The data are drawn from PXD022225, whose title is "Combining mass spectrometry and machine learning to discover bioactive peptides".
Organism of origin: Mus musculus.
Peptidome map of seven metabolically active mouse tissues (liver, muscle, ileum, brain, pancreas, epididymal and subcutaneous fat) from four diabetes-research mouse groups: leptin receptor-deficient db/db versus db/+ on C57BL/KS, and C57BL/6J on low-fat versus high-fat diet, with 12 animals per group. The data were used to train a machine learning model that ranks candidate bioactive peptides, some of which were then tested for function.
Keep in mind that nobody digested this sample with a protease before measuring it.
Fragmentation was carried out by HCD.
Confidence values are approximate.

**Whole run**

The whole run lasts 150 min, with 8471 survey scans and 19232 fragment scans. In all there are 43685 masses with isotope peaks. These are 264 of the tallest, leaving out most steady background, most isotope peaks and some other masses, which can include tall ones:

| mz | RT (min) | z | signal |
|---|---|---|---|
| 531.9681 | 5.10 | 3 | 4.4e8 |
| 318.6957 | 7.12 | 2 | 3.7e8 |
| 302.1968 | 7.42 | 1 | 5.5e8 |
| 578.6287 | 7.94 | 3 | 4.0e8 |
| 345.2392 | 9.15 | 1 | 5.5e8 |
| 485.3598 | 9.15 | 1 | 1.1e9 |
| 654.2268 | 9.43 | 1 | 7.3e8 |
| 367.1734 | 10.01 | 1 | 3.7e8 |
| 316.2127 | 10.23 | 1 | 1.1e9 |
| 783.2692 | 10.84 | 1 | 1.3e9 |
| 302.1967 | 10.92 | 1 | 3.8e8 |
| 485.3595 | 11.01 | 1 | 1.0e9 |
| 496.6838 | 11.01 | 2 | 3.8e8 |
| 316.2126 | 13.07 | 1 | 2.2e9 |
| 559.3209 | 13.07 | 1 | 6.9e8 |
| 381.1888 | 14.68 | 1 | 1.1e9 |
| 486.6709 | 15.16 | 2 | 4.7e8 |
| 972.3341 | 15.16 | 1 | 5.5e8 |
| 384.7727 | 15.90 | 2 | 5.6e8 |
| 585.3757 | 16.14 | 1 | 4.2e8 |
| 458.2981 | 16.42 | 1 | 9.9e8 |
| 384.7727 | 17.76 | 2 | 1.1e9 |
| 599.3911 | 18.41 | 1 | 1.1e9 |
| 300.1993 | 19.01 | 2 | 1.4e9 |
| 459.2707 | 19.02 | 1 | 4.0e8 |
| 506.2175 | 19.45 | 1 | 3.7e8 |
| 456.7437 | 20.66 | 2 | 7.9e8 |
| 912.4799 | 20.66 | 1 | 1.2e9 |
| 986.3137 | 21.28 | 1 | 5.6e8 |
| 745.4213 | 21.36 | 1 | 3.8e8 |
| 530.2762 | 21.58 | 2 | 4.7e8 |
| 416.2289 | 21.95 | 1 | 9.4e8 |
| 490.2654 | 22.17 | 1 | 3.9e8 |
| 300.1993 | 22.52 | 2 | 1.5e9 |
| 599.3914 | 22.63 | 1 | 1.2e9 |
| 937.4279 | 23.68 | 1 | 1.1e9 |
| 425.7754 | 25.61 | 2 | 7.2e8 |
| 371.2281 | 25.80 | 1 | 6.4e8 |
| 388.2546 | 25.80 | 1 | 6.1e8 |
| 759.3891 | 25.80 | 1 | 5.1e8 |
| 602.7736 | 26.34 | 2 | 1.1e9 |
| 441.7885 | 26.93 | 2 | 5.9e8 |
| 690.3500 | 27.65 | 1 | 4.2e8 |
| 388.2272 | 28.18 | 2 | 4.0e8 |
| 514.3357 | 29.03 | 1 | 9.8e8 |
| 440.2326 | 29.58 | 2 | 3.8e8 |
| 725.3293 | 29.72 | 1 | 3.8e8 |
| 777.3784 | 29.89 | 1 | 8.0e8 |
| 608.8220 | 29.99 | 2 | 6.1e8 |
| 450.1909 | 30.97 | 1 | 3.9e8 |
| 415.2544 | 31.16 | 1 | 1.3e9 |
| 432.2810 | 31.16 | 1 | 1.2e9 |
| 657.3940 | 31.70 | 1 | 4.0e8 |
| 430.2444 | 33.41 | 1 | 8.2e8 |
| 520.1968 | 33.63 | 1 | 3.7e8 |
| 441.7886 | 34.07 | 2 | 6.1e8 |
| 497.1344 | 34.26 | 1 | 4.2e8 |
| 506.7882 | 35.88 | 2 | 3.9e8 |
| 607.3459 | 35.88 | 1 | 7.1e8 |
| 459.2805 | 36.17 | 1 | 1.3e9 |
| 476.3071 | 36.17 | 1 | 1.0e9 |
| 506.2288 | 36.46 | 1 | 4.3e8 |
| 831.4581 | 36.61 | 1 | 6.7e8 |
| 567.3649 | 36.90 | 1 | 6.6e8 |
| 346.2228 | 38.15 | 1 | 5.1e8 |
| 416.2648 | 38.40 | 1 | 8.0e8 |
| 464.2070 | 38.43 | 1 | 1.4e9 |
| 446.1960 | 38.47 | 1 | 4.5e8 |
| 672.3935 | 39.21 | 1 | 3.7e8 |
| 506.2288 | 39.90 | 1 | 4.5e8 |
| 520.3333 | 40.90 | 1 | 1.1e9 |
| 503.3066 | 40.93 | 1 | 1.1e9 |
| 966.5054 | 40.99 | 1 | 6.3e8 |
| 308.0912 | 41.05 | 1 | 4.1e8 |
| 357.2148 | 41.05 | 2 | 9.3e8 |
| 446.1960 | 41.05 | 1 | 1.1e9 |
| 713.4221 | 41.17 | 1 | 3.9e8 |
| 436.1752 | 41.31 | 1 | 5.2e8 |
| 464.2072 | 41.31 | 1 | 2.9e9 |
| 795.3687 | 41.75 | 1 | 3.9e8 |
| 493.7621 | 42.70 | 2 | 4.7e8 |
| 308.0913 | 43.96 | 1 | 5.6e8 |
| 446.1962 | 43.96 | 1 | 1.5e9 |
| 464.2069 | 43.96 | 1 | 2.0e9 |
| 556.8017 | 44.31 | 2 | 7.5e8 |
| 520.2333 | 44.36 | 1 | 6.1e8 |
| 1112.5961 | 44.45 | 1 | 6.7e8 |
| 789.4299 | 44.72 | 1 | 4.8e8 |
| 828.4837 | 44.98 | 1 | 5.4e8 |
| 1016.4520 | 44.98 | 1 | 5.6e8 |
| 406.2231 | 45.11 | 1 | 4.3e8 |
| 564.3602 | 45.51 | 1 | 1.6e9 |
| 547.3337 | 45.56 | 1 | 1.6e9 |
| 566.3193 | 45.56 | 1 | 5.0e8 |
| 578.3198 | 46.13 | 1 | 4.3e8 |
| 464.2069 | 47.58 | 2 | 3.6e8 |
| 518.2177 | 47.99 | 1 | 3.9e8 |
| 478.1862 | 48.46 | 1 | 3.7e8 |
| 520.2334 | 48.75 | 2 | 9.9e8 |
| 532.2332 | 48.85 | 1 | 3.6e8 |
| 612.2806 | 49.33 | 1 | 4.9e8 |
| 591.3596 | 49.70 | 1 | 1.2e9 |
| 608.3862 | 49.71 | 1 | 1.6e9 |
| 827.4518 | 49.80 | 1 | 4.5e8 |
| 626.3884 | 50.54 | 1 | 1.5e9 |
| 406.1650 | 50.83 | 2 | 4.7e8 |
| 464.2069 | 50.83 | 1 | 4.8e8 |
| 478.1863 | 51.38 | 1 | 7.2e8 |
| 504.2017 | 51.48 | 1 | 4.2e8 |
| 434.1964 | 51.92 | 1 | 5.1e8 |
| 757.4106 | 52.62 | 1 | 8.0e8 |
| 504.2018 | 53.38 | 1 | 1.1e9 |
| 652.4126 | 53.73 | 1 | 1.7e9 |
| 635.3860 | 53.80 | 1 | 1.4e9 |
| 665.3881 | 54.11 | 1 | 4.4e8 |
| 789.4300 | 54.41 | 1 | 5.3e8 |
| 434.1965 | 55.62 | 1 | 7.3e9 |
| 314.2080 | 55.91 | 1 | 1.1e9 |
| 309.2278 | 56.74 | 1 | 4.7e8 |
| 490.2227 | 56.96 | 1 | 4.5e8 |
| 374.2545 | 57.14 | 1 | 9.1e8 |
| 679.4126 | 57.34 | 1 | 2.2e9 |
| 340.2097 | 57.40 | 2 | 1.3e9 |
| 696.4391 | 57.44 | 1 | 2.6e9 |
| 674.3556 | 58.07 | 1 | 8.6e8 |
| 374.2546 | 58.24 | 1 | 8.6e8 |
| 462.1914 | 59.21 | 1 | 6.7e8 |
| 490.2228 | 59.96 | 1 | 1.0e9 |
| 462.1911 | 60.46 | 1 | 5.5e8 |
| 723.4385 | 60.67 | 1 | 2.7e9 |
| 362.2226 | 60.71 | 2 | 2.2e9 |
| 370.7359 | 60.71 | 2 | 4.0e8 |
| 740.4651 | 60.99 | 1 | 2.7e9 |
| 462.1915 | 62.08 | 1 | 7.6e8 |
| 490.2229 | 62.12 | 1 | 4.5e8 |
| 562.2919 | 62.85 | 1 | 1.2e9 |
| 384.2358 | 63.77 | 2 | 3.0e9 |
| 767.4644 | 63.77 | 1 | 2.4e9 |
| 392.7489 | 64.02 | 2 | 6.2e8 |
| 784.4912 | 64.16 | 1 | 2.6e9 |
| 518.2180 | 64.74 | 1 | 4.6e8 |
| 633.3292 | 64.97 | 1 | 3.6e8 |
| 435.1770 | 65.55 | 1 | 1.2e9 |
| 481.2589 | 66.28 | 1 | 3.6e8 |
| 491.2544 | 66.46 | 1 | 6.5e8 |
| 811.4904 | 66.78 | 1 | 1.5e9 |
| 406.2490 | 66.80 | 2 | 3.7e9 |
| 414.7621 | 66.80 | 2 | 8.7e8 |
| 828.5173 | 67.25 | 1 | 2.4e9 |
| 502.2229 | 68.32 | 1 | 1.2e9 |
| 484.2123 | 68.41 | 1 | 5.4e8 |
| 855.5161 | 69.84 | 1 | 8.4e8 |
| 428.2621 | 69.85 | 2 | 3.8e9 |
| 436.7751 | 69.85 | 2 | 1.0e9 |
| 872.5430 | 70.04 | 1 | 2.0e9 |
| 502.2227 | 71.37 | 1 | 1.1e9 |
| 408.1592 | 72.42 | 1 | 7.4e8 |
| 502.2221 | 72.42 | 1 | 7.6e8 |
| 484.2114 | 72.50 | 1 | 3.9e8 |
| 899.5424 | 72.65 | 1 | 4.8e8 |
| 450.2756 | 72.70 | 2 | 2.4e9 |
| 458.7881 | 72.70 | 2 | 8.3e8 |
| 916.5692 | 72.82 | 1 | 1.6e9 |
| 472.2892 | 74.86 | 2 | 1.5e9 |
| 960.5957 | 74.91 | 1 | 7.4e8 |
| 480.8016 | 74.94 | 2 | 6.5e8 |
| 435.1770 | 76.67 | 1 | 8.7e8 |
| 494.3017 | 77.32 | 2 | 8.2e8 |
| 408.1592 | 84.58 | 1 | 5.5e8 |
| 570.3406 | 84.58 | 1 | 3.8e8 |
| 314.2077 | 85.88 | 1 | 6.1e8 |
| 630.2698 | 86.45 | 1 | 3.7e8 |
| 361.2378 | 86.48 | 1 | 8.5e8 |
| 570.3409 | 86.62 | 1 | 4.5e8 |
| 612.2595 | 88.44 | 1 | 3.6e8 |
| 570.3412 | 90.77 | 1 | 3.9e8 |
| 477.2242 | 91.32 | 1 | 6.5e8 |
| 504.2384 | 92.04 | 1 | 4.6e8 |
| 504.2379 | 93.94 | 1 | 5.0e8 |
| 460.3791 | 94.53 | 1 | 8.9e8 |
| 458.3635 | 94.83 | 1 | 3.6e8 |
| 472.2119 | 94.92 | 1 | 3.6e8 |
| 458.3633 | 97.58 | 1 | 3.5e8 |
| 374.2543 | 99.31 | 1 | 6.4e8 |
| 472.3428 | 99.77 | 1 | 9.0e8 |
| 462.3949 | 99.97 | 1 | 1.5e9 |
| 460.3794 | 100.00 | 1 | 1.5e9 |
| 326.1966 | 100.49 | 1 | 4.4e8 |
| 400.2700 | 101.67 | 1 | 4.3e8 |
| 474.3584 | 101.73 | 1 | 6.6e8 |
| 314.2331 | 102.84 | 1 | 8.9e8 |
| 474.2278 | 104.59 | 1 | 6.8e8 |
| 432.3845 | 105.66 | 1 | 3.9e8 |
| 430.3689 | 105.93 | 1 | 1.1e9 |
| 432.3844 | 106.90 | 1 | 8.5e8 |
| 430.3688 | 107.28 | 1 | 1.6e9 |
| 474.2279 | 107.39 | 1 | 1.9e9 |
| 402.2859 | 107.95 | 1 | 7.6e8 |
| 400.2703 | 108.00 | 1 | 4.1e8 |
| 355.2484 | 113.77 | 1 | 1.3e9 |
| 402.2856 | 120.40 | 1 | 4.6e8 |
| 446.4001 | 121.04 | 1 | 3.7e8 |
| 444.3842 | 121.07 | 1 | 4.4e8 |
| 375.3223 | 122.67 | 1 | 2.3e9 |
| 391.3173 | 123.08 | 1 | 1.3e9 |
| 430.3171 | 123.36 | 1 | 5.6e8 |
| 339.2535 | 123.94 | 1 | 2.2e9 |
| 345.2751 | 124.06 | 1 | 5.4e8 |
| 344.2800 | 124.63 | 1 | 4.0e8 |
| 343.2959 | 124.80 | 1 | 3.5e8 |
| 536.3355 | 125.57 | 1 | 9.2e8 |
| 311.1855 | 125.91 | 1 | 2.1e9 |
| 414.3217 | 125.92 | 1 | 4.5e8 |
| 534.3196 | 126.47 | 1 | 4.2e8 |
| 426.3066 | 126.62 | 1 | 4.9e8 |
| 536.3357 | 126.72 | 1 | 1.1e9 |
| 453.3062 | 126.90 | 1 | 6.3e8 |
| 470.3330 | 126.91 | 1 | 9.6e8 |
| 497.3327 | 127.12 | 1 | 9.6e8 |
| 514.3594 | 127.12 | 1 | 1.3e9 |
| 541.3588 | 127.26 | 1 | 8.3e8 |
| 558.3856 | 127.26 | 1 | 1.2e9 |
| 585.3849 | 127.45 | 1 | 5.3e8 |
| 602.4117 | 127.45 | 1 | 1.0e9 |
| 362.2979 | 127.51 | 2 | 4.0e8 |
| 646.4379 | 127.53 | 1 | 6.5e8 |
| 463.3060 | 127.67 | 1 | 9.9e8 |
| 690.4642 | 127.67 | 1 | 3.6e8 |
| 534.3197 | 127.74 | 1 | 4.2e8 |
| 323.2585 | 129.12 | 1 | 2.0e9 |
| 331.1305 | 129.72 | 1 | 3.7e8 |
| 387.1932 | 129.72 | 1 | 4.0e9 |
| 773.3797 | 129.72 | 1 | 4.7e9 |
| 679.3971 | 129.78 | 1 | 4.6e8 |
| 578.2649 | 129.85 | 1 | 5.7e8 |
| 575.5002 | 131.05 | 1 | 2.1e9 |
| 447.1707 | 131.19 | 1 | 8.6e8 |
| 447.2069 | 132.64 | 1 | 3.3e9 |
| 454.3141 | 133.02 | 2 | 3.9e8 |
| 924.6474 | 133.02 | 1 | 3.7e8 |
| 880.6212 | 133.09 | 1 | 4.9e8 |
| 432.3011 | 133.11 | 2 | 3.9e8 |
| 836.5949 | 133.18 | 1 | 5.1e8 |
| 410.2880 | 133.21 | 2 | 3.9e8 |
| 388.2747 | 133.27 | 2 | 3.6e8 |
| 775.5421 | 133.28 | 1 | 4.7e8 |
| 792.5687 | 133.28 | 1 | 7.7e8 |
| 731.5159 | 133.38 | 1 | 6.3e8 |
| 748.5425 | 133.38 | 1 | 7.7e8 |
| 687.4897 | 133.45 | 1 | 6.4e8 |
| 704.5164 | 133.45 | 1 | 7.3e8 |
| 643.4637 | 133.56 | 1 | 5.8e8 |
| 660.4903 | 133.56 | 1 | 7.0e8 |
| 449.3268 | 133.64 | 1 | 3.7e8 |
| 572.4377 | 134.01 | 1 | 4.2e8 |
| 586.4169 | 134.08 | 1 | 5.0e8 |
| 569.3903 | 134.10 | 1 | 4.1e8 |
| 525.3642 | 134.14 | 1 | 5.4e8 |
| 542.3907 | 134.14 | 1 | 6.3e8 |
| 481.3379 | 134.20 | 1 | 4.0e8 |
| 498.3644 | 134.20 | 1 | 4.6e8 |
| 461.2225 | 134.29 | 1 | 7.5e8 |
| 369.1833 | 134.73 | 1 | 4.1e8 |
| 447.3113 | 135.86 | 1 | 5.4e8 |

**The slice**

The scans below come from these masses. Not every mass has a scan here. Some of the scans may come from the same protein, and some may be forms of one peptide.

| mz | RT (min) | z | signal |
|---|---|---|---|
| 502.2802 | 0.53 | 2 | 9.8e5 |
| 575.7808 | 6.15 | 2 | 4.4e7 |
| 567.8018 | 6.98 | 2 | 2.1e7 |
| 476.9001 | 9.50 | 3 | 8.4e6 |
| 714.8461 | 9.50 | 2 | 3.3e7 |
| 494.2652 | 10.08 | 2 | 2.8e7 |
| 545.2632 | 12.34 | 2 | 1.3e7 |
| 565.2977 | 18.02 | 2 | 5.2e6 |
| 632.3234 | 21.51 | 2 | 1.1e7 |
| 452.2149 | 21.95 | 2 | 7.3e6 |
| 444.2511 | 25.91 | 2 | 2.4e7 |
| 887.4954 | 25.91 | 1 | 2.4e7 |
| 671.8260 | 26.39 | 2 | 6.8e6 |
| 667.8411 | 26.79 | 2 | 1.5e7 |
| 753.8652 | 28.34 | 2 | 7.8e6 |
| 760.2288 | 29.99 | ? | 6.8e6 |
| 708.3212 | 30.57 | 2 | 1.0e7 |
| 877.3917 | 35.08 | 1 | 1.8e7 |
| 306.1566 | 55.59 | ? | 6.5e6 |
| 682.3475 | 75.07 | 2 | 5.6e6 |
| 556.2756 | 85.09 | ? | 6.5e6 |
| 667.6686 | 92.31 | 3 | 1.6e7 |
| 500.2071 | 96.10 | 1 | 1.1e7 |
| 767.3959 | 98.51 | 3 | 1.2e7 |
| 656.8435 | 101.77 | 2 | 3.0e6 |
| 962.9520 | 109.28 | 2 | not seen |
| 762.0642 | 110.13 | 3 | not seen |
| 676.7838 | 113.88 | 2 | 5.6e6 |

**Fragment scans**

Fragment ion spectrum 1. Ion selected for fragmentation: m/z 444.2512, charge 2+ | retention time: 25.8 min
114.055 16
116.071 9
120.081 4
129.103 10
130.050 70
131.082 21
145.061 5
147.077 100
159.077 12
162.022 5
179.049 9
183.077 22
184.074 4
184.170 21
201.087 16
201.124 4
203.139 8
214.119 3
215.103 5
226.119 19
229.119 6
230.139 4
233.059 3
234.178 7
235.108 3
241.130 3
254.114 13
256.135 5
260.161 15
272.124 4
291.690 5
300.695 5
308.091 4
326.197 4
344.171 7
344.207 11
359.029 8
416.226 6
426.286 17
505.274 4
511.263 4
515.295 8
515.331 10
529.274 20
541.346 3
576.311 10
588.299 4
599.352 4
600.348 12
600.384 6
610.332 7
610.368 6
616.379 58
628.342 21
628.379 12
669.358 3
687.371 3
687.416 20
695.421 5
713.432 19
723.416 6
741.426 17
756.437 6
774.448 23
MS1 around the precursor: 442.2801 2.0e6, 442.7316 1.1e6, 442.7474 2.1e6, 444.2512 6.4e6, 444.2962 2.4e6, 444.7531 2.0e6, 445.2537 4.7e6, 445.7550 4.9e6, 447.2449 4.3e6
Explained peaks: 114.06 -> b_1, 130.05 -> y_1-NH3, 131.08 -> internal SA-CO, 147.08 -> y_1, 159.08 -> internal SA, 183.08 -> b_2-H2O, 201.09 -> b_2, 254.11 -> b_3-H2O, 256.14 -> b_5-H2O^2, 260.16 -> y_2, 272.12 -> b_3, 416.23 -> internal SATR, 511.26 -> b_5-H2O, 515.33 -> y_4, 529.27 -> b_5, 599.35 -> y_5-NH3, 600.35 -> a_6, 610.33 -> b_6-H2O, 616.38 -> y_5, 628.34 -> b_6, 687.42 -> y_6, 713.43 -> a_7, 723.42 -> b_7-H2O, 741.43 -> b_7, 756.44 -> y_7-H2O, 774.45 -> y_7
Match: (ac)-ASATRVIQ
Reliability: 0.99

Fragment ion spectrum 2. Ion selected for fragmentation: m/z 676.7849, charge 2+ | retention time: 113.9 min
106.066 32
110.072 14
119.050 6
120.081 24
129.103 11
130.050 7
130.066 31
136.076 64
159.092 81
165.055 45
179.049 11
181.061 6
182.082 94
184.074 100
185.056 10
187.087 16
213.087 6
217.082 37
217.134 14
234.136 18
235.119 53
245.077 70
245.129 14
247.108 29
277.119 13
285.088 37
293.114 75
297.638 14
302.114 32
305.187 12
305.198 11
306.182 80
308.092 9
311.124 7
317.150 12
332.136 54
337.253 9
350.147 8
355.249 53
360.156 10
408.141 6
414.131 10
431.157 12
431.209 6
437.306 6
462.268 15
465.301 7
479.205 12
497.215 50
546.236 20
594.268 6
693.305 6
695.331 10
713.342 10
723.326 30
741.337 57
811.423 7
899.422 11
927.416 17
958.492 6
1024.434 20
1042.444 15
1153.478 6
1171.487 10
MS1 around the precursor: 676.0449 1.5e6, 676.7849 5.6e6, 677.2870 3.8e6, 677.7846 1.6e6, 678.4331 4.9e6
Explained peaks: 110.07 -> imm(H), 120.08 -> imm(F), 136.08 -> imm(Y), 159.09 -> imm(W), 182.08 -> y_1, 213.09 -> internal PD, 217.08 -> internal DE-CO, 217.13 -> internal FP-CO, 235.12 -> b_2, 245.08 -> internal DE, 245.13 -> internal FP, 293.11 -> y_2-H2O, 297.64 -> b_5^2, 302.11 -> internal WD, 311.12 -> y_2, 332.14 -> b_3-H2O, 350.15 -> b_3, 360.16 -> internal PDF, 408.14 -> y_3-H2O, 431.16 -> internal WDE, 431.21 -> internal PFW, 479.21 -> b_4-H2O, 497.22 -> b_4, 546.24 -> internal PFWD, 594.27 -> b_5, 713.34 -> a_6, 723.33 -> b_6-H2O, 741.34 -> b_6, 899.42 -> a_7, 927.42 -> b_7, 1024.43 -> b_8-H2O, 1042.44 -> b_8, 1153.48 -> b_9-H2O, 1171.49 -> b_9
Match: HPDFPFWDEY
Reliability: 0.99

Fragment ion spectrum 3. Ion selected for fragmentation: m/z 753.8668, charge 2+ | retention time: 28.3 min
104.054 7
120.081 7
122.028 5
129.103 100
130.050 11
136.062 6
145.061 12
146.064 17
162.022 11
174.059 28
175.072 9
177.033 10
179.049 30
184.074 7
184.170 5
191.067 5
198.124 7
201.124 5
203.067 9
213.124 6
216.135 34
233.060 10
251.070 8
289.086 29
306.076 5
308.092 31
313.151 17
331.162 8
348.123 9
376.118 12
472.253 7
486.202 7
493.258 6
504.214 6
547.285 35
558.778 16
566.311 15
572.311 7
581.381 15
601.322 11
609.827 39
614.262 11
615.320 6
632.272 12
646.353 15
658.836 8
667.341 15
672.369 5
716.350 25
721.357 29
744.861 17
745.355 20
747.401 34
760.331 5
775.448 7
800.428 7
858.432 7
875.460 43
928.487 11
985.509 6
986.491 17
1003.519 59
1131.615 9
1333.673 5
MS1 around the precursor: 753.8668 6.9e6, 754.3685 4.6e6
Explained peaks: 104.05 -> imm(M), 146.06 -> a_1, 174.06 -> b_1, 175.07 -> internal DS-CO, 191.07 -> y_2, 198.12 -> internal SK-H2O, 201.12 -> internal TV, 203.07 -> internal DS, 216.14 -> internal SK, 289.09 -> b_2, 313.15 -> internal DSK-H2O, 331.16 -> internal DSK, 348.12 -> a_3, 376.12 -> b_3, 472.25 -> internal SKQQ, 486.20 -> b_4-H2O, 493.26 -> y_9-H2O^2, 504.21 -> b_4, 547.29 -> y_5, 558.78 -> b_9^2, 566.31 -> y_10^2, 609.83 -> y_11^2, 614.26 -> b_5-H2O, 615.32 -> b_10^2, 632.27 -> b_5, 646.35 -> y_6, 658.84 -> b_11^2, 667.34 -> y_12^2, 716.35 -> b_12^2, 744.86 -> p-H2O^2, 745.36 -> p-NH3^2, 747.40 -> y_7, 760.33 -> b_6, 858.43 -> y_8-NH3, 875.46 -> y_8, 985.51 -> y_9-H2O, 986.49 -> y_9-NH3, 1003.52 -> y_9, 1131.62 -> y_10, 1333.67 -> y_12
Match: (ac)-MDSKQQTVRLSDG
Reliability: 0.99

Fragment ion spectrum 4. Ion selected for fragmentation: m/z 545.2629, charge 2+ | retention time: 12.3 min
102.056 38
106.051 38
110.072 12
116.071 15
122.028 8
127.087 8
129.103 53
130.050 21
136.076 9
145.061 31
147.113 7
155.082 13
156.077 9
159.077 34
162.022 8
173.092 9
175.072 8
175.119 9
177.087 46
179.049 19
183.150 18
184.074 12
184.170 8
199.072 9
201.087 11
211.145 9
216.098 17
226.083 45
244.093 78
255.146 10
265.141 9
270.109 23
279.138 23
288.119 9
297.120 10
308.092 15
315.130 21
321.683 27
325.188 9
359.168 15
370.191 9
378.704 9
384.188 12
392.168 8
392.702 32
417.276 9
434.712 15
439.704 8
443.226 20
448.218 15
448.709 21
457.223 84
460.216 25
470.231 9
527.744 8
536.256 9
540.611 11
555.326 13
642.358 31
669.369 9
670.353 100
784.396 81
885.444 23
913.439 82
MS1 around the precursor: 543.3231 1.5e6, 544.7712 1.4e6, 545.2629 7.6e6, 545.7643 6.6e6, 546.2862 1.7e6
Explained peaks: 102.06 -> imm(E), 106.05 -> y_1, 159.08 -> y_2-H2O, 173.09 -> internal EA-CO, 175.07 -> a_2, 177.09 -> y_2, 183.15 -> internal PI-CO, 201.09 -> internal EA, 211.15 -> internal PI, 216.10 -> internal NE-CO, 226.08 -> internal NE-H2O, 244.09 -> internal NE, 279.14 -> b_5^2, 288.12 -> y_3-H2O, 297.12 -> internal NEA-H2O, 315.13 -> internal NEA, 325.19 -> internal PIN, 359.17 -> b_3, 384.19 -> b_7-NH3^2, 392.70 -> b_7^2, 448.22 -> b_8-H2O^2, 448.71 -> b_8-NH3^2, 457.22 -> b_8^2, 460.22 -> b_4, 536.26 -> p-H2O^2, 642.36 -> a_6, 670.35 -> b_6, 784.40 -> b_7, 885.44 -> a_8, 913.44 -> b_8
Match: DSRTPINEAS
Reliability: 0.99

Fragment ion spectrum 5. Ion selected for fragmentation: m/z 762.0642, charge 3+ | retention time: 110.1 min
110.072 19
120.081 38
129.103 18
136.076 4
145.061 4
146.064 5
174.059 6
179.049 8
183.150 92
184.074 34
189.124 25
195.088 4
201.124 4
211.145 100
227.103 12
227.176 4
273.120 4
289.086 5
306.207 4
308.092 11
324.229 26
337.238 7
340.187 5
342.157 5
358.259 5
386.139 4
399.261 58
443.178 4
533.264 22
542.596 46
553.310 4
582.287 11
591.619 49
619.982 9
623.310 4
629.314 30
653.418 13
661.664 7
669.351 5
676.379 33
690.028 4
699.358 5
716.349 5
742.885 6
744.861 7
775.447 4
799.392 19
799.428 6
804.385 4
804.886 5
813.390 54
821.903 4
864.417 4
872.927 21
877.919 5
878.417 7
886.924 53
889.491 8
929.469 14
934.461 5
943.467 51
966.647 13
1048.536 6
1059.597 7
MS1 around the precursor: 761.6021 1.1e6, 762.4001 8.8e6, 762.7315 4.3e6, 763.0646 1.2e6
Against scan 3, the neutral mass is about 777.45 Da heavier. Shared peaks include scan 3's b_1, b_2 and b_12^2.
Explained peaks: 110.07 -> imm(H), 120.08 -> imm(F), 146.06 -> a_1, 174.06 -> b_1, 189.12 -> y_2, 289.09 -> b_2, 324.23 -> internal IPI, 342.16 -> internal GHF, 399.26 -> y_4, 716.35 -> b_12^2, 744.86 -> b_13^2, 804.39 -> b_14-H2O^2, 804.89 -> b_14-H2O^2 isotope, 813.39 -> b_14^2, 877.92 -> b_15-H2O^2, 878.42 -> b_15-NH3^2, 886.92 -> b_15^2, 934.46 -> b_16-H2O^2, 943.47 -> b_16^2, 1048.54 -> b_18^2
Match: (ac)-MDSKQQTVRLSDGHFIPILG
Reliability: 0.90

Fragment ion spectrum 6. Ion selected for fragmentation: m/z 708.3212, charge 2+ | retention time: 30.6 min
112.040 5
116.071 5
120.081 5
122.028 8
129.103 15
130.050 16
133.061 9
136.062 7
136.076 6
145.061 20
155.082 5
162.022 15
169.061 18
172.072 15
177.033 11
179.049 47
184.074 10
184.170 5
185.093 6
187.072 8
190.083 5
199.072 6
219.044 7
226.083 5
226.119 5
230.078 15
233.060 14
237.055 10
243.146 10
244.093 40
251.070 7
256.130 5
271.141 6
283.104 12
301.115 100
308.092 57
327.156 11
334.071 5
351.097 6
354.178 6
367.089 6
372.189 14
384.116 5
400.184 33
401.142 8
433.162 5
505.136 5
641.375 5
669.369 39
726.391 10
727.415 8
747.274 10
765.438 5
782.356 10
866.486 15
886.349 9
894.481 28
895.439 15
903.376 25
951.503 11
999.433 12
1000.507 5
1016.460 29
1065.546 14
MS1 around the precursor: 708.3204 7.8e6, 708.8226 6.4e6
Explained peaks: 122.03 -> y_1, 130.05 -> b_1, 155.08 -> internal GP, 169.06 -> b_2-H2O, 172.07 -> internal GN, 187.07 -> b_2, 219.04 -> y_2-H2O, 226.08 -> b_3-H2O, 226.12 -> internal GPA, 230.08 -> internal ND, 237.06 -> y_2, 244.09 -> b_3, 271.14 -> internal GGGV, 283.10 -> b_4-H2O, 301.12 -> b_4, 334.07 -> y_3-NH3, 351.10 -> y_3, 372.19 -> a_5, 400.18 -> b_5, 401.14 -> internal GNND, 505.14 -> y_5-NH3, 641.38 -> a_7, 669.37 -> b_7, 726.39 -> b_8, 747.27 -> y_8, 866.49 -> a_10, 886.35 -> y_9-NH3, 894.48 -> b_10, 903.38 -> y_9, 951.50 -> b_11, 999.43 -> y_10-NH3, 1016.46 -> y_10, 1065.55 -> b_12
Match: (ac)-SGGGVIRGPAGNNDC
Reliability: 0.99

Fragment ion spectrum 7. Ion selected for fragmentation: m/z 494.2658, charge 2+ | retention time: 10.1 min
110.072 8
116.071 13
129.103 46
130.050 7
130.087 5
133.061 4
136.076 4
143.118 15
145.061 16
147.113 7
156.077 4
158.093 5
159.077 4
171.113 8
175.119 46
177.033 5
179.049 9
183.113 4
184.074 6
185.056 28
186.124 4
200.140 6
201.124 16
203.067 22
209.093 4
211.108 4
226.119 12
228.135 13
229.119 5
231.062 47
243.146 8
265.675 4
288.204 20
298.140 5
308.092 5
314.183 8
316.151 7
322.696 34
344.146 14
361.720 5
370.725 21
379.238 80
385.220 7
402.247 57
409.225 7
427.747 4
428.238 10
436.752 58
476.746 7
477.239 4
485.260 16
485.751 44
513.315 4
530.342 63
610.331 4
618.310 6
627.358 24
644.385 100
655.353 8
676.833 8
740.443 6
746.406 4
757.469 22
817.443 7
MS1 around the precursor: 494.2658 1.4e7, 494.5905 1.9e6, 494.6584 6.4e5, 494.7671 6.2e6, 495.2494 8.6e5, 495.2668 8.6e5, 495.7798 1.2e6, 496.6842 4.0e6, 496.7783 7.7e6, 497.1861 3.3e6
Explained peaks: 158.09 -> y_1-NH3, 175.12 -> y_1, 200.14 -> internal LN-CO, 201.12 -> internal DL-CO, 203.07 -> a_2, 228.14 -> internal LN, 229.12 -> internal DL, 231.06 -> b_2, 243.15 -> internal NK, 265.68 -> y_4^2, 288.20 -> y_2, 314.18 -> y_5-NH3^2, 316.15 -> a_3, 322.70 -> y_5^2, 344.15 -> b_3, 370.73 -> y_6-NH3^2, 379.24 -> y_6^2, 385.22 -> y_3-NH3, 402.25 -> y_3, 427.75 -> y_7-H2O^2, 428.24 -> y_7-NH3^2, 436.75 -> y_7^2, 485.26 -> p-H2O^2, 485.75 -> p-NH3^2, 513.32 -> y_4-NH3, 530.34 -> y_4, 627.36 -> y_5-NH3, 644.39 -> y_5, 740.44 -> y_6-NH3, 757.47 -> y_6
Match: DDLNKNIR
Reliability: 0.99

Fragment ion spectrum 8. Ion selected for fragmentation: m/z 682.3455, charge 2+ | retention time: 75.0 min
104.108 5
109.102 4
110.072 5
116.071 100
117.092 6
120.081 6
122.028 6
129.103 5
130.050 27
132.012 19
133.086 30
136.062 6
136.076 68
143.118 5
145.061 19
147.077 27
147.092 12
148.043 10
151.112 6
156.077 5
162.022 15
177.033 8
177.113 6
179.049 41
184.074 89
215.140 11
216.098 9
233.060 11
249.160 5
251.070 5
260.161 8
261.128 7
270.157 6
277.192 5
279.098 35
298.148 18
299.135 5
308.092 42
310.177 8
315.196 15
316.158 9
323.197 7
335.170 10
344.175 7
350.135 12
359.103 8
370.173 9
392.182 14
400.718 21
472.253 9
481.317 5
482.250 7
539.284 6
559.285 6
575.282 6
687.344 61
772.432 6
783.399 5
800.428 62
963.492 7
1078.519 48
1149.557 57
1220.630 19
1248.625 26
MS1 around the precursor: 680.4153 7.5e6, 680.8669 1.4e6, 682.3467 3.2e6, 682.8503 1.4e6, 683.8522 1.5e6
Explained peaks: 116.07 -> y_1, 136.08 -> imm(Y), 215.14 -> y_2, 216.10 -> internal SQ, 270.16 -> b_2, 279.10 -> internal YD, 335.17 -> b_6-H2O^2, 344.18 -> b_6^2, 350.14 -> internal YDA, 392.18 -> internal LYD, 400.72 -> b_7^2, 472.25 -> b_4, 482.25 -> b_8^2, 559.29 -> b_5, 575.28 -> b_10^2, 687.34 -> b_6, 772.43 -> a_7, 783.40 -> b_7-NH3, 800.43 -> b_7, 963.49 -> b_8, 1078.52 -> b_9, 1149.56 -> b_10, 1220.63 -> a_11, 1248.63 -> b_11
Match: (ac)-ARTTSQLYDAVP
Reliability: 0.99

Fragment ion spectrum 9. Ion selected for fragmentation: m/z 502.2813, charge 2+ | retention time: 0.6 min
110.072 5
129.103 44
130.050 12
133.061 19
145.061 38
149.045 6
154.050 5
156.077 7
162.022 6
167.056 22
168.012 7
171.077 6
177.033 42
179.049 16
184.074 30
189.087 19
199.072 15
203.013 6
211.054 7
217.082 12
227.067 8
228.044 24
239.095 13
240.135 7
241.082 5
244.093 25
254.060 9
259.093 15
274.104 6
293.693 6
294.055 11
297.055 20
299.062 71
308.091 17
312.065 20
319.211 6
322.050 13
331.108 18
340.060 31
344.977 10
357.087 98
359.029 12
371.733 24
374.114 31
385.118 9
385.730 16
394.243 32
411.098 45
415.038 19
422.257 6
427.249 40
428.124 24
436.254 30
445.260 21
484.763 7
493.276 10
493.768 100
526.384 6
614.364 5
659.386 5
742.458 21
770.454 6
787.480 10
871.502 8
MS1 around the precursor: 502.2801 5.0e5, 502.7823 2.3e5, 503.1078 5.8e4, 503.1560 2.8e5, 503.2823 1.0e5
Explained peaks: 133.06 -> y_1, 189.09 -> a_2, 199.07 -> b_2-H2O, 217.08 -> b_2, 244.09 -> y_2-H2O, 371.73 -> b_6^2, 385.73 -> y_6-NH3^2, 394.24 -> y_6^2, 427.25 -> b_7-H2O^2, 436.25 -> b_7^2, 493.28 -> p-H2O^2, 493.77 -> p-NH3^2, 526.38 -> internal KRIK, 614.36 -> b_5, 659.39 -> y_5, 742.46 -> b_6, 770.45 -> y_6-NH3, 787.48 -> y_6, 871.50 -> b_7
Match: SEKRIKEN
Reliability: 0.80

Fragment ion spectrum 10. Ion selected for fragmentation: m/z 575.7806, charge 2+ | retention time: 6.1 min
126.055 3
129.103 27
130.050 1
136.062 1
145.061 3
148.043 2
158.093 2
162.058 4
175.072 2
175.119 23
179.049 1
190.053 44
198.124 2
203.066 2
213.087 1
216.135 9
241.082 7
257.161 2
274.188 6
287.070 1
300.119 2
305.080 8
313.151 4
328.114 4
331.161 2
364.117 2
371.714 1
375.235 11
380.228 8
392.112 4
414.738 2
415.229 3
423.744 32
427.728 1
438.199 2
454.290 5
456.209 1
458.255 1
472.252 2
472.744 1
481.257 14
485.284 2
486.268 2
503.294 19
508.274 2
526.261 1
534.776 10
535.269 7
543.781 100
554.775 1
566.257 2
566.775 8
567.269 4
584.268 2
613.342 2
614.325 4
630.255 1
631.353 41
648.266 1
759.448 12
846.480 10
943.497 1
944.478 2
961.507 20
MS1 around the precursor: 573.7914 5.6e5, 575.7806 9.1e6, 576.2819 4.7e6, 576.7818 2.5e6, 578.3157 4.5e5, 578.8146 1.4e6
Explained peaks: 158.09 -> y_1-NH3, 162.06 -> a_1, 175.07 -> internal DS-CO, 175.12 -> y_1, 190.05 -> b_1, 198.12 -> internal SK-H2O, 203.07 -> internal DS, 216.14 -> internal SK, 241.08 -> b_2-CH4SO, 257.16 -> y_2-NH3, 274.19 -> y_2, 287.07 -> b_2-H2O, 305.08 -> b_2, 313.15 -> internal DSK-H2O, 328.11 -> b_3-CH4SO, 331.16 -> internal DSK, 364.12 -> a_3, 371.71 -> y_6-NH3^2, 375.24 -> y_3, 380.23 -> y_6^2, 392.11 -> b_3, 414.74 -> y_7-H2O^2, 415.23 -> y_7-NH3^2, 423.74 -> y_7^2, 456.21 -> b_4-CH4SO, 472.25 -> y_8-H2O^2, 472.74 -> y_8-NH3^2, 481.26 -> y_8^2, 485.28 -> y_4-H2O, 486.27 -> y_4-NH3, 503.29 -> y_4, 543.78 -> p-CH4SO^2, 566.78 -> p-H2O^2, 567.27 -> p-NH3^2, 584.27 -> b_5-CH4SO, 613.34 -> y_5-H2O, 614.33 -> y_5-NH3, 630.26 -> b_5-H2O, 631.35 -> y_5, 648.27 -> b_5, 759.45 -> y_6, 846.48 -> y_7, 943.50 -> y_8-H2O, 944.48 -> y_8-NH3, 961.51 -> y_8
Match: (ac)-M(ox)DSKQQTVR
Reliability: 0.99

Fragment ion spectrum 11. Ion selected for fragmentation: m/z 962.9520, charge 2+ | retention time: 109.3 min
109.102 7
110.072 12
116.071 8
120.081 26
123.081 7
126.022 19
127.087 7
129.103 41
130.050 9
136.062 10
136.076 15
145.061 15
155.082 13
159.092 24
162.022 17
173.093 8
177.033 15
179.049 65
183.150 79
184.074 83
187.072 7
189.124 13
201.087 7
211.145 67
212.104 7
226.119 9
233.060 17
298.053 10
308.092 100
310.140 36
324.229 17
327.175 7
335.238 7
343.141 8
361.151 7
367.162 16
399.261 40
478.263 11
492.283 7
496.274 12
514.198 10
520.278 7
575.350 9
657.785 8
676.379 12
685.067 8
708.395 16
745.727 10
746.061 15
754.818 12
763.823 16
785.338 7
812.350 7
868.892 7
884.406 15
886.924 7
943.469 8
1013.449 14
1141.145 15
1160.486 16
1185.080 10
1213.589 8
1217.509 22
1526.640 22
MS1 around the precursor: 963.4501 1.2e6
Explained peaks: 110.07 -> imm(H), 159.09 -> imm(W), 189.12 -> y_2, 310.14 -> internal PPD, 324.23 -> internal PIL, 343.14 -> b_3-H2O, 361.15 -> b_3, 367.16 -> internal GPPD, 399.26 -> y_4, 496.27 -> y_5-H2O, 520.28 -> internal PPDPI, 657.79 -> b_11^2, 708.40 -> y_7, 754.82 -> b_13-H2O^2, 763.82 -> b_13^2, 785.34 -> b_6, 812.35 -> b_14^2, 868.89 -> b_15^2, 884.41 -> b_7, 1013.45 -> b_8, 1160.49 -> b_9, 1217.51 -> b_10, 1526.64 -> b_13
Match: SSWWTHVEM(ox)GPPDPILG
Reliability: 0.99

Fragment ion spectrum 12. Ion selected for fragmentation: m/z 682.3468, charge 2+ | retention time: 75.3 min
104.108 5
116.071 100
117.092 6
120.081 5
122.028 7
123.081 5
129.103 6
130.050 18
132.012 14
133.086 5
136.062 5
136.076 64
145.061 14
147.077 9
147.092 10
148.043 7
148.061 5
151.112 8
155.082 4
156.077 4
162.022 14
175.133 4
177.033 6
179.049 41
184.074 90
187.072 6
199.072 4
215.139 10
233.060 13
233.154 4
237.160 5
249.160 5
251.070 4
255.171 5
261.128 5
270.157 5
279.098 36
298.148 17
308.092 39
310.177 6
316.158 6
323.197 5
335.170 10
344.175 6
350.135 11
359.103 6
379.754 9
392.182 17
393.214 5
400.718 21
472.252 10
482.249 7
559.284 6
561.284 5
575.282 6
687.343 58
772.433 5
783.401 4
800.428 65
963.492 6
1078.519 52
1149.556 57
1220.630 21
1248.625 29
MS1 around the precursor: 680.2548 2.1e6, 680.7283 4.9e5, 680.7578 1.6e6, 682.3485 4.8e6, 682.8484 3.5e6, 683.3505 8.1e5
The same precursor as scan 8 and at about the same time. Recurring here: scan 8's b_8, b_8^2, b_9, b_10, b_10^2, b_11, y_1 and y_2.
Explained peaks: 116.07 -> y_1, 136.08 -> imm(Y), 187.07 -> internal DA, 215.14 -> y_2, 270.16 -> b_2, 279.10 -> internal YD, 335.17 -> b_6-H2O^2, 344.18 -> b_6^2, 350.14 -> internal YDA, 392.18 -> internal LYD, 400.72 -> b_7^2, 472.25 -> b_4, 482.25 -> b_8^2, 559.28 -> b_5, 575.28 -> b_10^2, 687.34 -> b_6, 772.43 -> a_7, 783.40 -> b_7-NH3, 800.43 -> b_7, 963.49 -> b_8, 1078.52 -> b_9, 1149.56 -> b_10, 1220.63 -> a_11, 1248.63 -> b_11
Match: (ac)-ARTTSQLYDAVP
Reliability: 0.99

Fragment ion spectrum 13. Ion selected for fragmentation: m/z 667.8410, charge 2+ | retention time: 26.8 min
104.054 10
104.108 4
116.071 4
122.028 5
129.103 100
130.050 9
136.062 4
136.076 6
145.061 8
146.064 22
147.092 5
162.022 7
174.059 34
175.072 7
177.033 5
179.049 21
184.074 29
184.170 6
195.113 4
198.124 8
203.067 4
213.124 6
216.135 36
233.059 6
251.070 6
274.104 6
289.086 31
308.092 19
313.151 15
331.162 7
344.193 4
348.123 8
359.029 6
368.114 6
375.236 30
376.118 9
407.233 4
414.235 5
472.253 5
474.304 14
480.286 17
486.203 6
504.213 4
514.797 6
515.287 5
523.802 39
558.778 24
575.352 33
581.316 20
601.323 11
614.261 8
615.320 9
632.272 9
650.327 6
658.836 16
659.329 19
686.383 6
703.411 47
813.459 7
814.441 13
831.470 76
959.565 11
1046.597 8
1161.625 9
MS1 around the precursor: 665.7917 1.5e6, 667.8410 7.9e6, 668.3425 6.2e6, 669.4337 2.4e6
Compared with scan 3, the neutral mass is about 172.05 Da lighter. The peaks in common include scan 3's b_1, b_2, b_3, b_4, b_5, b_9^2 and b_10^2. Shifted by that mass: that scan's y_5 to 375.24 (y_3 here), y_6 to 474.30 (y_4 here), y_7 to 575.35 (y_5 here), y_8 to 703.41 (y_6 here), y_9 to 831.47 (y_7 here).
Explained peaks: 104.05 -> imm(M), 146.06 -> a_1, 174.06 -> b_1, 175.07 -> internal DS-CO, 198.12 -> internal SK-H2O, 203.07 -> internal DS, 216.14 -> internal SK, 289.09 -> b_2, 313.15 -> internal DSK-H2O, 331.16 -> internal DSK, 344.19 -> internal SKQ, 348.12 -> a_3, 375.24 -> y_3, 376.12 -> b_3, 407.23 -> y_7-H2O^2, 472.25 -> internal SKQQ, 474.30 -> y_4, 480.29 -> y_8^2, 486.20 -> b_4-H2O, 504.21 -> b_4, 514.80 -> y_9-H2O^2, 515.29 -> y_9-NH3^2, 523.80 -> y_9^2, 558.78 -> b_9^2, 575.35 -> y_5, 581.32 -> y_10^2, 614.26 -> b_5-H2O, 615.32 -> b_10^2, 632.27 -> b_5, 658.84 -> p-H2O^2, 659.33 -> p-NH3^2, 686.38 -> y_6-NH3, 703.41 -> y_6, 813.46 -> y_7-H2O, 814.44 -> y_7-NH3, 831.47 -> y_7, 959.57 -> y_8, 1046.60 -> y_9, 1161.63 -> y_10
Match: (ac)-MDSKQQTVRLS
Reliability: 0.99

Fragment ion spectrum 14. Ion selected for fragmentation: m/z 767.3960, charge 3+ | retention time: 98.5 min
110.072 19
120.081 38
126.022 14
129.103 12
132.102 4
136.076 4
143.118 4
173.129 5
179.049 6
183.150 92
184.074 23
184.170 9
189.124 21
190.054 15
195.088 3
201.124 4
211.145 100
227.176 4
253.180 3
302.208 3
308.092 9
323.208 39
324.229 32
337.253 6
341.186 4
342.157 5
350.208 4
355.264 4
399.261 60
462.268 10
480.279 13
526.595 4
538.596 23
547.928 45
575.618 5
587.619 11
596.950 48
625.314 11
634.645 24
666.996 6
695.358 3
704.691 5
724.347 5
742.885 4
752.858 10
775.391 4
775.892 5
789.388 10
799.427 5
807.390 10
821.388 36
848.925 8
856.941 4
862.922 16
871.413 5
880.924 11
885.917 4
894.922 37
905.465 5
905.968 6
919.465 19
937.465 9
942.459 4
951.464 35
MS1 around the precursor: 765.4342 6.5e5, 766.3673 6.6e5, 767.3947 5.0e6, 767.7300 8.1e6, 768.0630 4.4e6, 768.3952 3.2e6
Relative to scan 5, this peptide measures about 16.00 Da heavier. The peaks in common include scan 5's y_2 and y_4. Moved by the same mass, divided by the ion's charge: that scan's b_1 to 190.05, b_12^2 to 724.35, b_13^2 to 752.86, b_14^2 to 821.39, b_15^2 to 894.92.
Explained peaks: 110.07 -> imm(H), 120.08 -> imm(F), 189.12 -> y_2, 190.05 -> b_1, 302.21 -> y_3, 324.23 -> internal IPI, 342.16 -> internal GHF, 399.26 -> y_4, 724.35 -> b_12^2, 752.86 -> b_13^2, 821.39 -> b_14^2, 885.92 -> b_15-H2O^2, 894.92 -> b_15^2, 942.46 -> b_16-H2O^2, 951.46 -> b_16^2
Match: (ac)-M(ox)DSKQQTVRLSDGHFIPILG
Reliability: 0.90

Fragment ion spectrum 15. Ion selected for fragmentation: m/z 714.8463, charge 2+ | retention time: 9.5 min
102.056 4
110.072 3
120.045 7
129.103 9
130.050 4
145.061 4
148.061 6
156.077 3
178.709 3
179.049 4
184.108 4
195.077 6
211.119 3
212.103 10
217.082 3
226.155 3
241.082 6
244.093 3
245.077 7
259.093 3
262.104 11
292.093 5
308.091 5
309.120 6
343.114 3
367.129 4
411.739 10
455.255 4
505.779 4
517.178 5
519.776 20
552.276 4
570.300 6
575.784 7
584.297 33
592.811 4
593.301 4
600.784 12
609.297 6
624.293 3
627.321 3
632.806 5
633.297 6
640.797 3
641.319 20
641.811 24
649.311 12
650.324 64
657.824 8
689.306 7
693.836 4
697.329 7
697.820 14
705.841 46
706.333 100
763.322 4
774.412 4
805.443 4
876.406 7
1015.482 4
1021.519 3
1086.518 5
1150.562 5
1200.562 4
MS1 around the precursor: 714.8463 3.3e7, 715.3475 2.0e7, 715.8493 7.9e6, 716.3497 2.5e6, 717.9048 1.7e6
Explained peaks: 102.06 -> imm(E), 130.05 -> y_1-H2O, 148.06 -> y_1, 184.11 -> a_2, 195.08 -> b_2-NH3, 212.10 -> b_2, 217.08 -> internal SE, 241.08 -> internal EE-H2O, 244.09 -> y_2-H2O, 245.08 -> y_2-NH3, 259.09 -> internal EE, 262.10 -> y_2, 309.12 -> b_3-NH3, 411.74 -> b_7^2, 455.26 -> b_8^2, 519.78 -> b_9^2, 552.28 -> y_9^2, 575.78 -> b_10-NH3^2, 584.30 -> b_10^2, 600.78 -> y_10-NH3^2, 609.30 -> y_10^2, 632.81 -> b_11-NH3^2, 641.32 -> b_11^2, 649.31 -> y_11-NH3^2, 657.82 -> y_11^2, 705.84 -> p-H2O^2, 706.33 -> p-NH3^2, 763.32 -> y_6, 805.44 -> b_7-NH3, 876.41 -> y_7, 1015.48 -> y_8-NH3, 1021.52 -> b_9-NH3, 1086.52 -> y_9-NH3, 1150.56 -> b_10-NH3, 1200.56 -> y_10-NH3
Match: NPNARLRSEENE
Reliability: 0.99

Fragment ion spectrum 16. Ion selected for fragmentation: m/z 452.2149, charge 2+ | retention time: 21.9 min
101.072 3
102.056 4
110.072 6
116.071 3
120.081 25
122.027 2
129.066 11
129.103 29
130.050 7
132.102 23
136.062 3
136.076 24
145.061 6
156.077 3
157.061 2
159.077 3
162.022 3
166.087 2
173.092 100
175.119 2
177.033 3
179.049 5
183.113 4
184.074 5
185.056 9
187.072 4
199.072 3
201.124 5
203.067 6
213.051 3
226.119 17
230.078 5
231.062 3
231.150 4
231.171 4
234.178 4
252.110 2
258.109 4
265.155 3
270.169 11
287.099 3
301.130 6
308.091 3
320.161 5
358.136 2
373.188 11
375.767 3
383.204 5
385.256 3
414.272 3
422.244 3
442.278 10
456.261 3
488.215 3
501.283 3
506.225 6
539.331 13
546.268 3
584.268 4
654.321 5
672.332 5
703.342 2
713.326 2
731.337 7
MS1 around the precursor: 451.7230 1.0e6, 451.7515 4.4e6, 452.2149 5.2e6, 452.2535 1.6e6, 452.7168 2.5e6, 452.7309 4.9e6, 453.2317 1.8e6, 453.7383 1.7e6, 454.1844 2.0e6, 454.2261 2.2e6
Explained peaks: none
Match: unknown

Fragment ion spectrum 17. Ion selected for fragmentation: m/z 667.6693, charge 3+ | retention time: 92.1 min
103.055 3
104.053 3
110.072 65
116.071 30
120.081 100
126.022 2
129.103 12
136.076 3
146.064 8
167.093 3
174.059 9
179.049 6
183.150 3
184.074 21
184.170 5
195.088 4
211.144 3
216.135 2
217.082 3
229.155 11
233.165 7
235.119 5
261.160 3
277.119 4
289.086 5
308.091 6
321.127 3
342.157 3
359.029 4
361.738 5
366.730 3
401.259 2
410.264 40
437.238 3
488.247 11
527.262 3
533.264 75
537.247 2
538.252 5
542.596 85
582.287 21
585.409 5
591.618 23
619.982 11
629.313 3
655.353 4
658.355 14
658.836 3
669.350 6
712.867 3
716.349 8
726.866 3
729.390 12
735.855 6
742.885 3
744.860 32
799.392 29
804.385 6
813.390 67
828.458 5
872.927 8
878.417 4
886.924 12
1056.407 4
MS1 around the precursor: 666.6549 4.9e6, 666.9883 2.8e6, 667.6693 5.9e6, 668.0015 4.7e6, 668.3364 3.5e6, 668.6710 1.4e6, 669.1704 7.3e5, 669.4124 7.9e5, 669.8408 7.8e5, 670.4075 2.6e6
Compared with scan 5, the neutral mass is about 283.18 Da lighter. Recurring here: scan 5's b_1, b_2, b_12^2, b_13^2, b_14^2 and b_15^2. Shifted by that mass: that scan's y_4 to 116.07 (y_1 here).
Explained peaks: 104.05 -> imm(M), 110.07 -> imm(H), 116.07 -> y_1, 120.08 -> imm(F), 146.06 -> a_1, 167.09 -> internal GH-CO, 174.06 -> b_1, 195.09 -> internal GH, 211.14 -> y_2-H2O, 216.14 -> internal SK, 229.16 -> y_2, 233.17 -> internal FI-CO, 261.16 -> internal FI, 289.09 -> b_2, 342.16 -> internal GHF, 658.84 -> b_11^2, 716.35 -> b_12^2, 735.86 -> b_13-H2O^2, 744.86 -> b_13^2, 804.39 -> b_14-H2O^2, 813.39 -> b_14^2, 878.42 -> b_15-NH3^2, 886.92 -> b_15^2
Match: (ac)-MDSKQQTVRLSDGHFIP
Reliability: 0.99

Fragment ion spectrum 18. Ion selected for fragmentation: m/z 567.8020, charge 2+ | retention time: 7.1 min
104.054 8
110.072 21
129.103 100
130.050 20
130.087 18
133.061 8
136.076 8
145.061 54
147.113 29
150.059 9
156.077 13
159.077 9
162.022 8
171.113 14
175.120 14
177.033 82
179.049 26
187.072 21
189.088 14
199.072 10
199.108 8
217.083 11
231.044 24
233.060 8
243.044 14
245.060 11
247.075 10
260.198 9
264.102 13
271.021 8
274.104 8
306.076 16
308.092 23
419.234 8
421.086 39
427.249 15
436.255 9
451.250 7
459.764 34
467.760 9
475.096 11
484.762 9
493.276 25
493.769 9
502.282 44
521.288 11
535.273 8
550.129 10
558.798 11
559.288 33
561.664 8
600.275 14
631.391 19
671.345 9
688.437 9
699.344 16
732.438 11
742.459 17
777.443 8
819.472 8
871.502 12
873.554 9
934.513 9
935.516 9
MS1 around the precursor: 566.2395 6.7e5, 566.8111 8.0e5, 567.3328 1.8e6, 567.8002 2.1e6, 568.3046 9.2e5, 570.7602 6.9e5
Explained peaks: 104.05 -> imm(M), 150.06 -> y_1, 189.09 -> a_2, 199.07 -> b_2-H2O, 217.08 -> b_2, 247.08 -> y_2-NH3, 264.10 -> y_2, 427.25 -> b_7-H2O^2, 436.26 -> b_7^2, 451.25 -> y_7-NH3^2, 459.76 -> y_7^2, 484.76 -> b_8-NH3^2, 493.28 -> b_8^2, 558.80 -> p-H2O^2, 559.29 -> p-NH3^2, 742.46 -> b_6, 871.50 -> b_7
Match: SEKRIKENM
Reliability: 0.98

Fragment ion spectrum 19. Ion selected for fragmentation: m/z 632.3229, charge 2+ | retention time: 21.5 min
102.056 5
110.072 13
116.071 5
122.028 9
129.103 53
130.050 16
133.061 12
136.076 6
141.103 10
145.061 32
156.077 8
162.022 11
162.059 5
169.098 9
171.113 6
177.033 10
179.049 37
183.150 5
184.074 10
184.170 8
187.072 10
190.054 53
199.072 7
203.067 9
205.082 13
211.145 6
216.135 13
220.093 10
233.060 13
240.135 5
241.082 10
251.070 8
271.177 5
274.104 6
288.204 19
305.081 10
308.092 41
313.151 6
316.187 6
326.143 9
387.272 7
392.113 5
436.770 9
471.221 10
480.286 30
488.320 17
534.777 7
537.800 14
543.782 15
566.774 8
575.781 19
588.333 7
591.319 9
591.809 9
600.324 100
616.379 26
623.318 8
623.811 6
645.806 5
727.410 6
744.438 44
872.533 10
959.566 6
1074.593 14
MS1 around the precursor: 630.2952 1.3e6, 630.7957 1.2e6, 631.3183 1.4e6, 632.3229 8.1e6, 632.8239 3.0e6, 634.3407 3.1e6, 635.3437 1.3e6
Against scan 10, this peptide measures about 113.08 Da heavier. Recurring here: scan 10's b_1, b_2 and b_3. Moved by the same mass: scan 10's y_1 to 288.20 (y_2 here), y_2 to 387.27 (y_3 here), y_3 to 488.32 (y_4 here), y_4 to 616.38 (y_5 here), y_5 to 744.44 (y_6 here).
Explained peaks: 162.06 -> a_1, 190.05 -> b_1, 241.08 -> b_2-CH4SO, 271.18 -> y_2-NH3, 288.20 -> y_2, 305.08 -> b_2, 387.27 -> y_3, 392.11 -> b_3, 436.77 -> y_7^2, 480.29 -> y_8^2, 488.32 -> y_4, 537.80 -> y_9^2, 566.77 -> b_9^2, 600.32 -> p-CH4SO^2, 616.38 -> y_5, 623.32 -> p-H2O^2, 623.81 -> p-NH3^2, 727.41 -> y_6-NH3, 744.44 -> y_6, 872.53 -> y_7, 959.57 -> y_8, 1074.59 -> y_9
Match: (ac)-M(ox)DSKQQTVRL
Reliability: 0.99

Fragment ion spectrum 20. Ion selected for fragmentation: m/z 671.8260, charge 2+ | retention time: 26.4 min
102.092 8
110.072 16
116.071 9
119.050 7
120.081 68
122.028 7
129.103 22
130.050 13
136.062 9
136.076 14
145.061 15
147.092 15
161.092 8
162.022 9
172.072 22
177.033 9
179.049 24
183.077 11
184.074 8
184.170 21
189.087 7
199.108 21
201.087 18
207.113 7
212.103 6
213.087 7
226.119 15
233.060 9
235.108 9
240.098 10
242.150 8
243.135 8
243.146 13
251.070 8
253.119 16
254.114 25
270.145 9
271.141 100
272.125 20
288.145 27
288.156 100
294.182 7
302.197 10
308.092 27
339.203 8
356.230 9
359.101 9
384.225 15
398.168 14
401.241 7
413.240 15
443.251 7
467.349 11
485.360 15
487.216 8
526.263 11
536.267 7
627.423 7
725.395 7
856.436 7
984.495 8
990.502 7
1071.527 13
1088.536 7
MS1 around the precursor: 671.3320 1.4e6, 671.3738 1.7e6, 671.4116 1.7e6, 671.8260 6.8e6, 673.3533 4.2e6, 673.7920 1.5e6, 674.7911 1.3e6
Explained peaks: 110.07 -> imm(H), 183.08 -> b_2-H2O, 201.09 -> b_2, 242.15 -> y_2-H2O, 243.14 -> y_2-NH3, 254.11 -> b_3-H2O, 272.13 -> b_3, 398.17 -> b_5-H2O, 487.22 -> b_6, 526.26 -> y_4, 536.27 -> y_10^2, 725.40 -> y_6, 856.44 -> y_7, 984.50 -> y_9, 1071.53 -> y_10
Match: (ac)-ASASGAMAKHEQI
Reliability: 0.99

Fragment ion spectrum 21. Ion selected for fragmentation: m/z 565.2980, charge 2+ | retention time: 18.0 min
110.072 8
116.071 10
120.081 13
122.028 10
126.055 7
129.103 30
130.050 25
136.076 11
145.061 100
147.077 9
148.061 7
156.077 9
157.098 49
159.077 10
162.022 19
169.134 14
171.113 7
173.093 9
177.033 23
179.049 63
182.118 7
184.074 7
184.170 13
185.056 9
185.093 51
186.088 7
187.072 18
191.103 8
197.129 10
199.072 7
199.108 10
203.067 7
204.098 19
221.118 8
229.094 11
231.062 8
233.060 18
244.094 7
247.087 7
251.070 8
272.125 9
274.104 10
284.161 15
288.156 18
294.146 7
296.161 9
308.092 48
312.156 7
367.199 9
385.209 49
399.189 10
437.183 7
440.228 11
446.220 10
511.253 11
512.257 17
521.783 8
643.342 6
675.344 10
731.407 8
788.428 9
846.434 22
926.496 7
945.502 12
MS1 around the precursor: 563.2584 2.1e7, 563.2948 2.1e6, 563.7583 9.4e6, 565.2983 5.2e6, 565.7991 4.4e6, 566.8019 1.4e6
Explained peaks: 157.10 -> a_2, 185.09 -> b_2, 186.09 -> y_2-H2O, 187.07 -> y_2-NH3, 204.10 -> y_2, 272.13 -> internal VDG, 284.16 -> b_3, 312.16 -> internal PVD, 399.19 -> b_4, 512.26 -> b_11-NH3^2, 521.78 -> y_11^2, 731.41 -> y_8, 846.43 -> y_9, 926.50 -> b_10, 945.50 -> y_10
Match: SPVDGKITGANA
Reliability: 0.90

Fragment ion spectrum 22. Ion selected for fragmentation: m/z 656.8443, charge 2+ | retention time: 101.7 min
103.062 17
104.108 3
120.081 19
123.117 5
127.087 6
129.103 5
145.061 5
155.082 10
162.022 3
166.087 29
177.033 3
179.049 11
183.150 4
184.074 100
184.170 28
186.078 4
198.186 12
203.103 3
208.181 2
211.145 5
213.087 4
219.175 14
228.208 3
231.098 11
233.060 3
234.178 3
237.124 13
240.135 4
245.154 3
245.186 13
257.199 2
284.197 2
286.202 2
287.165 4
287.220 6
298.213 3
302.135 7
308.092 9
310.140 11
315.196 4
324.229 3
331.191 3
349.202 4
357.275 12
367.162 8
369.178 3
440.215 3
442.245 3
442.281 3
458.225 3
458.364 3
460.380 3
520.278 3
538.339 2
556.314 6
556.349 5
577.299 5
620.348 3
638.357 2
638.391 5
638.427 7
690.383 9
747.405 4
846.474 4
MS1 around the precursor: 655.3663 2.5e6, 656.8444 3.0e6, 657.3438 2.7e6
Explained peaks: 120.08 -> imm(F), 127.09 -> a_2, 155.08 -> b_2, 166.09 -> y_1, 237.12 -> y_2, 284.20 -> internal ILG, 302.14 -> internal TEA, 310.14 -> internal PPD, 324.23 -> internal PIL, 367.16 -> b_4, 520.28 -> internal PPDPI, 577.30 -> b_6, 690.38 -> b_7, 747.41 -> b_8, 846.47 -> b_9
Match: GPPDPILGVTEAF
Reliability: 0.99

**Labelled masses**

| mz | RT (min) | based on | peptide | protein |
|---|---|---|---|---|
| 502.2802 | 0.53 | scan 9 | SEKRIKEN (uncertain) | Akr1c6, if the peptide is right |
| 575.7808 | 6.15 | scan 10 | (ac)-M(ox)DSKQQTVR | Akr1c6 |
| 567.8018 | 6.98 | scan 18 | SEKRIKENM | Akr1c6 |
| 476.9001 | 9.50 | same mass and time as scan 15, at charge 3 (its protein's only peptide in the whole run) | NPNARLRSEENE | Rpl32 (rests on one peptide) |
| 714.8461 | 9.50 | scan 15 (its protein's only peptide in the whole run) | NPNARLRSEENE | Rpl32 (rests on one peptide) |
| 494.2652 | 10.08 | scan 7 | DDLNKNIR | Akr1c6 |
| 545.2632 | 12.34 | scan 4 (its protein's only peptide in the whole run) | DSRTPINEAS | Slc35f6 (rests on one peptide) |
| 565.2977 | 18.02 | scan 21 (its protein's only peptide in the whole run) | SPVDGKITGANA | Ehd3 (rests on one peptide) |
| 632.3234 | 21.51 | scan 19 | (ac)-M(ox)DSKQQTVRL | Akr1c6 |
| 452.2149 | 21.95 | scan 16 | unknown | - |
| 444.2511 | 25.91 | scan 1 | (ac)-ASATRVIQ | Ndufa7 |
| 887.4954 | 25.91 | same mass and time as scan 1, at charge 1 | (ac)-ASATRVIQ | Ndufa7 |
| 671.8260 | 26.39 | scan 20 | (ac)-ASASGAMAKHEQI | Vapa |
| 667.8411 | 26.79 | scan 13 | (ac)-MDSKQQTVRLS | Akr1c6 |
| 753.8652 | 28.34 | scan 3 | (ac)-MDSKQQTVRLSDG | Akr1c6 |
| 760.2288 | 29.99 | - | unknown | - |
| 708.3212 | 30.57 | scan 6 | (ac)-SGGGVIRGPAGNNDC | Srsf1 |
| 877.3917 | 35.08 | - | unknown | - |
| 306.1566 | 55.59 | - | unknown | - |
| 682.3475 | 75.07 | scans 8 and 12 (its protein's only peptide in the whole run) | (ac)-ARTTSQLYDAVP | Pdpk1 (rests on one peptide) |
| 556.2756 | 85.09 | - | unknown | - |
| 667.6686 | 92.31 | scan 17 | (ac)-MDSKQQTVRLSDGHFIP | Akr1c6 |
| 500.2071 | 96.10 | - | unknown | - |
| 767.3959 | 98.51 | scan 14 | (ac)-M(ox)DSKQQTVRLSDGHFIPILG | Akr1c6 |
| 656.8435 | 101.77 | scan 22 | GPPDPILGVTEAF | Got2 |
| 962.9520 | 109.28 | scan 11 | SSWWTHVEM(ox)GPPDPILG | Got2 |
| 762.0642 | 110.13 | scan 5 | (ac)-MDSKQQTVRLSDGHFIPILG | Akr1c6 |
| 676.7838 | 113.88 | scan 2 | HPDFPFWDEY | Akr1c6 |

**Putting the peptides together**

- Scans 2, 3, 5, 7, 10, 13, 14, 17, 18 and 19: 9 peptides of Estradiol 17 beta-dehydrogenase 5 (Akr1c6, P70694). These scans cover residues 1-20, 273-281, 297-304 and 314-323 of its 323 residues. Scan 9 may belong here too.
- Scans 11 and 22: 2 peptides of Aspartate aminotransferase, mitochondrial (Got2, P05202). These scans cover residues 30-51 of its 430 residues.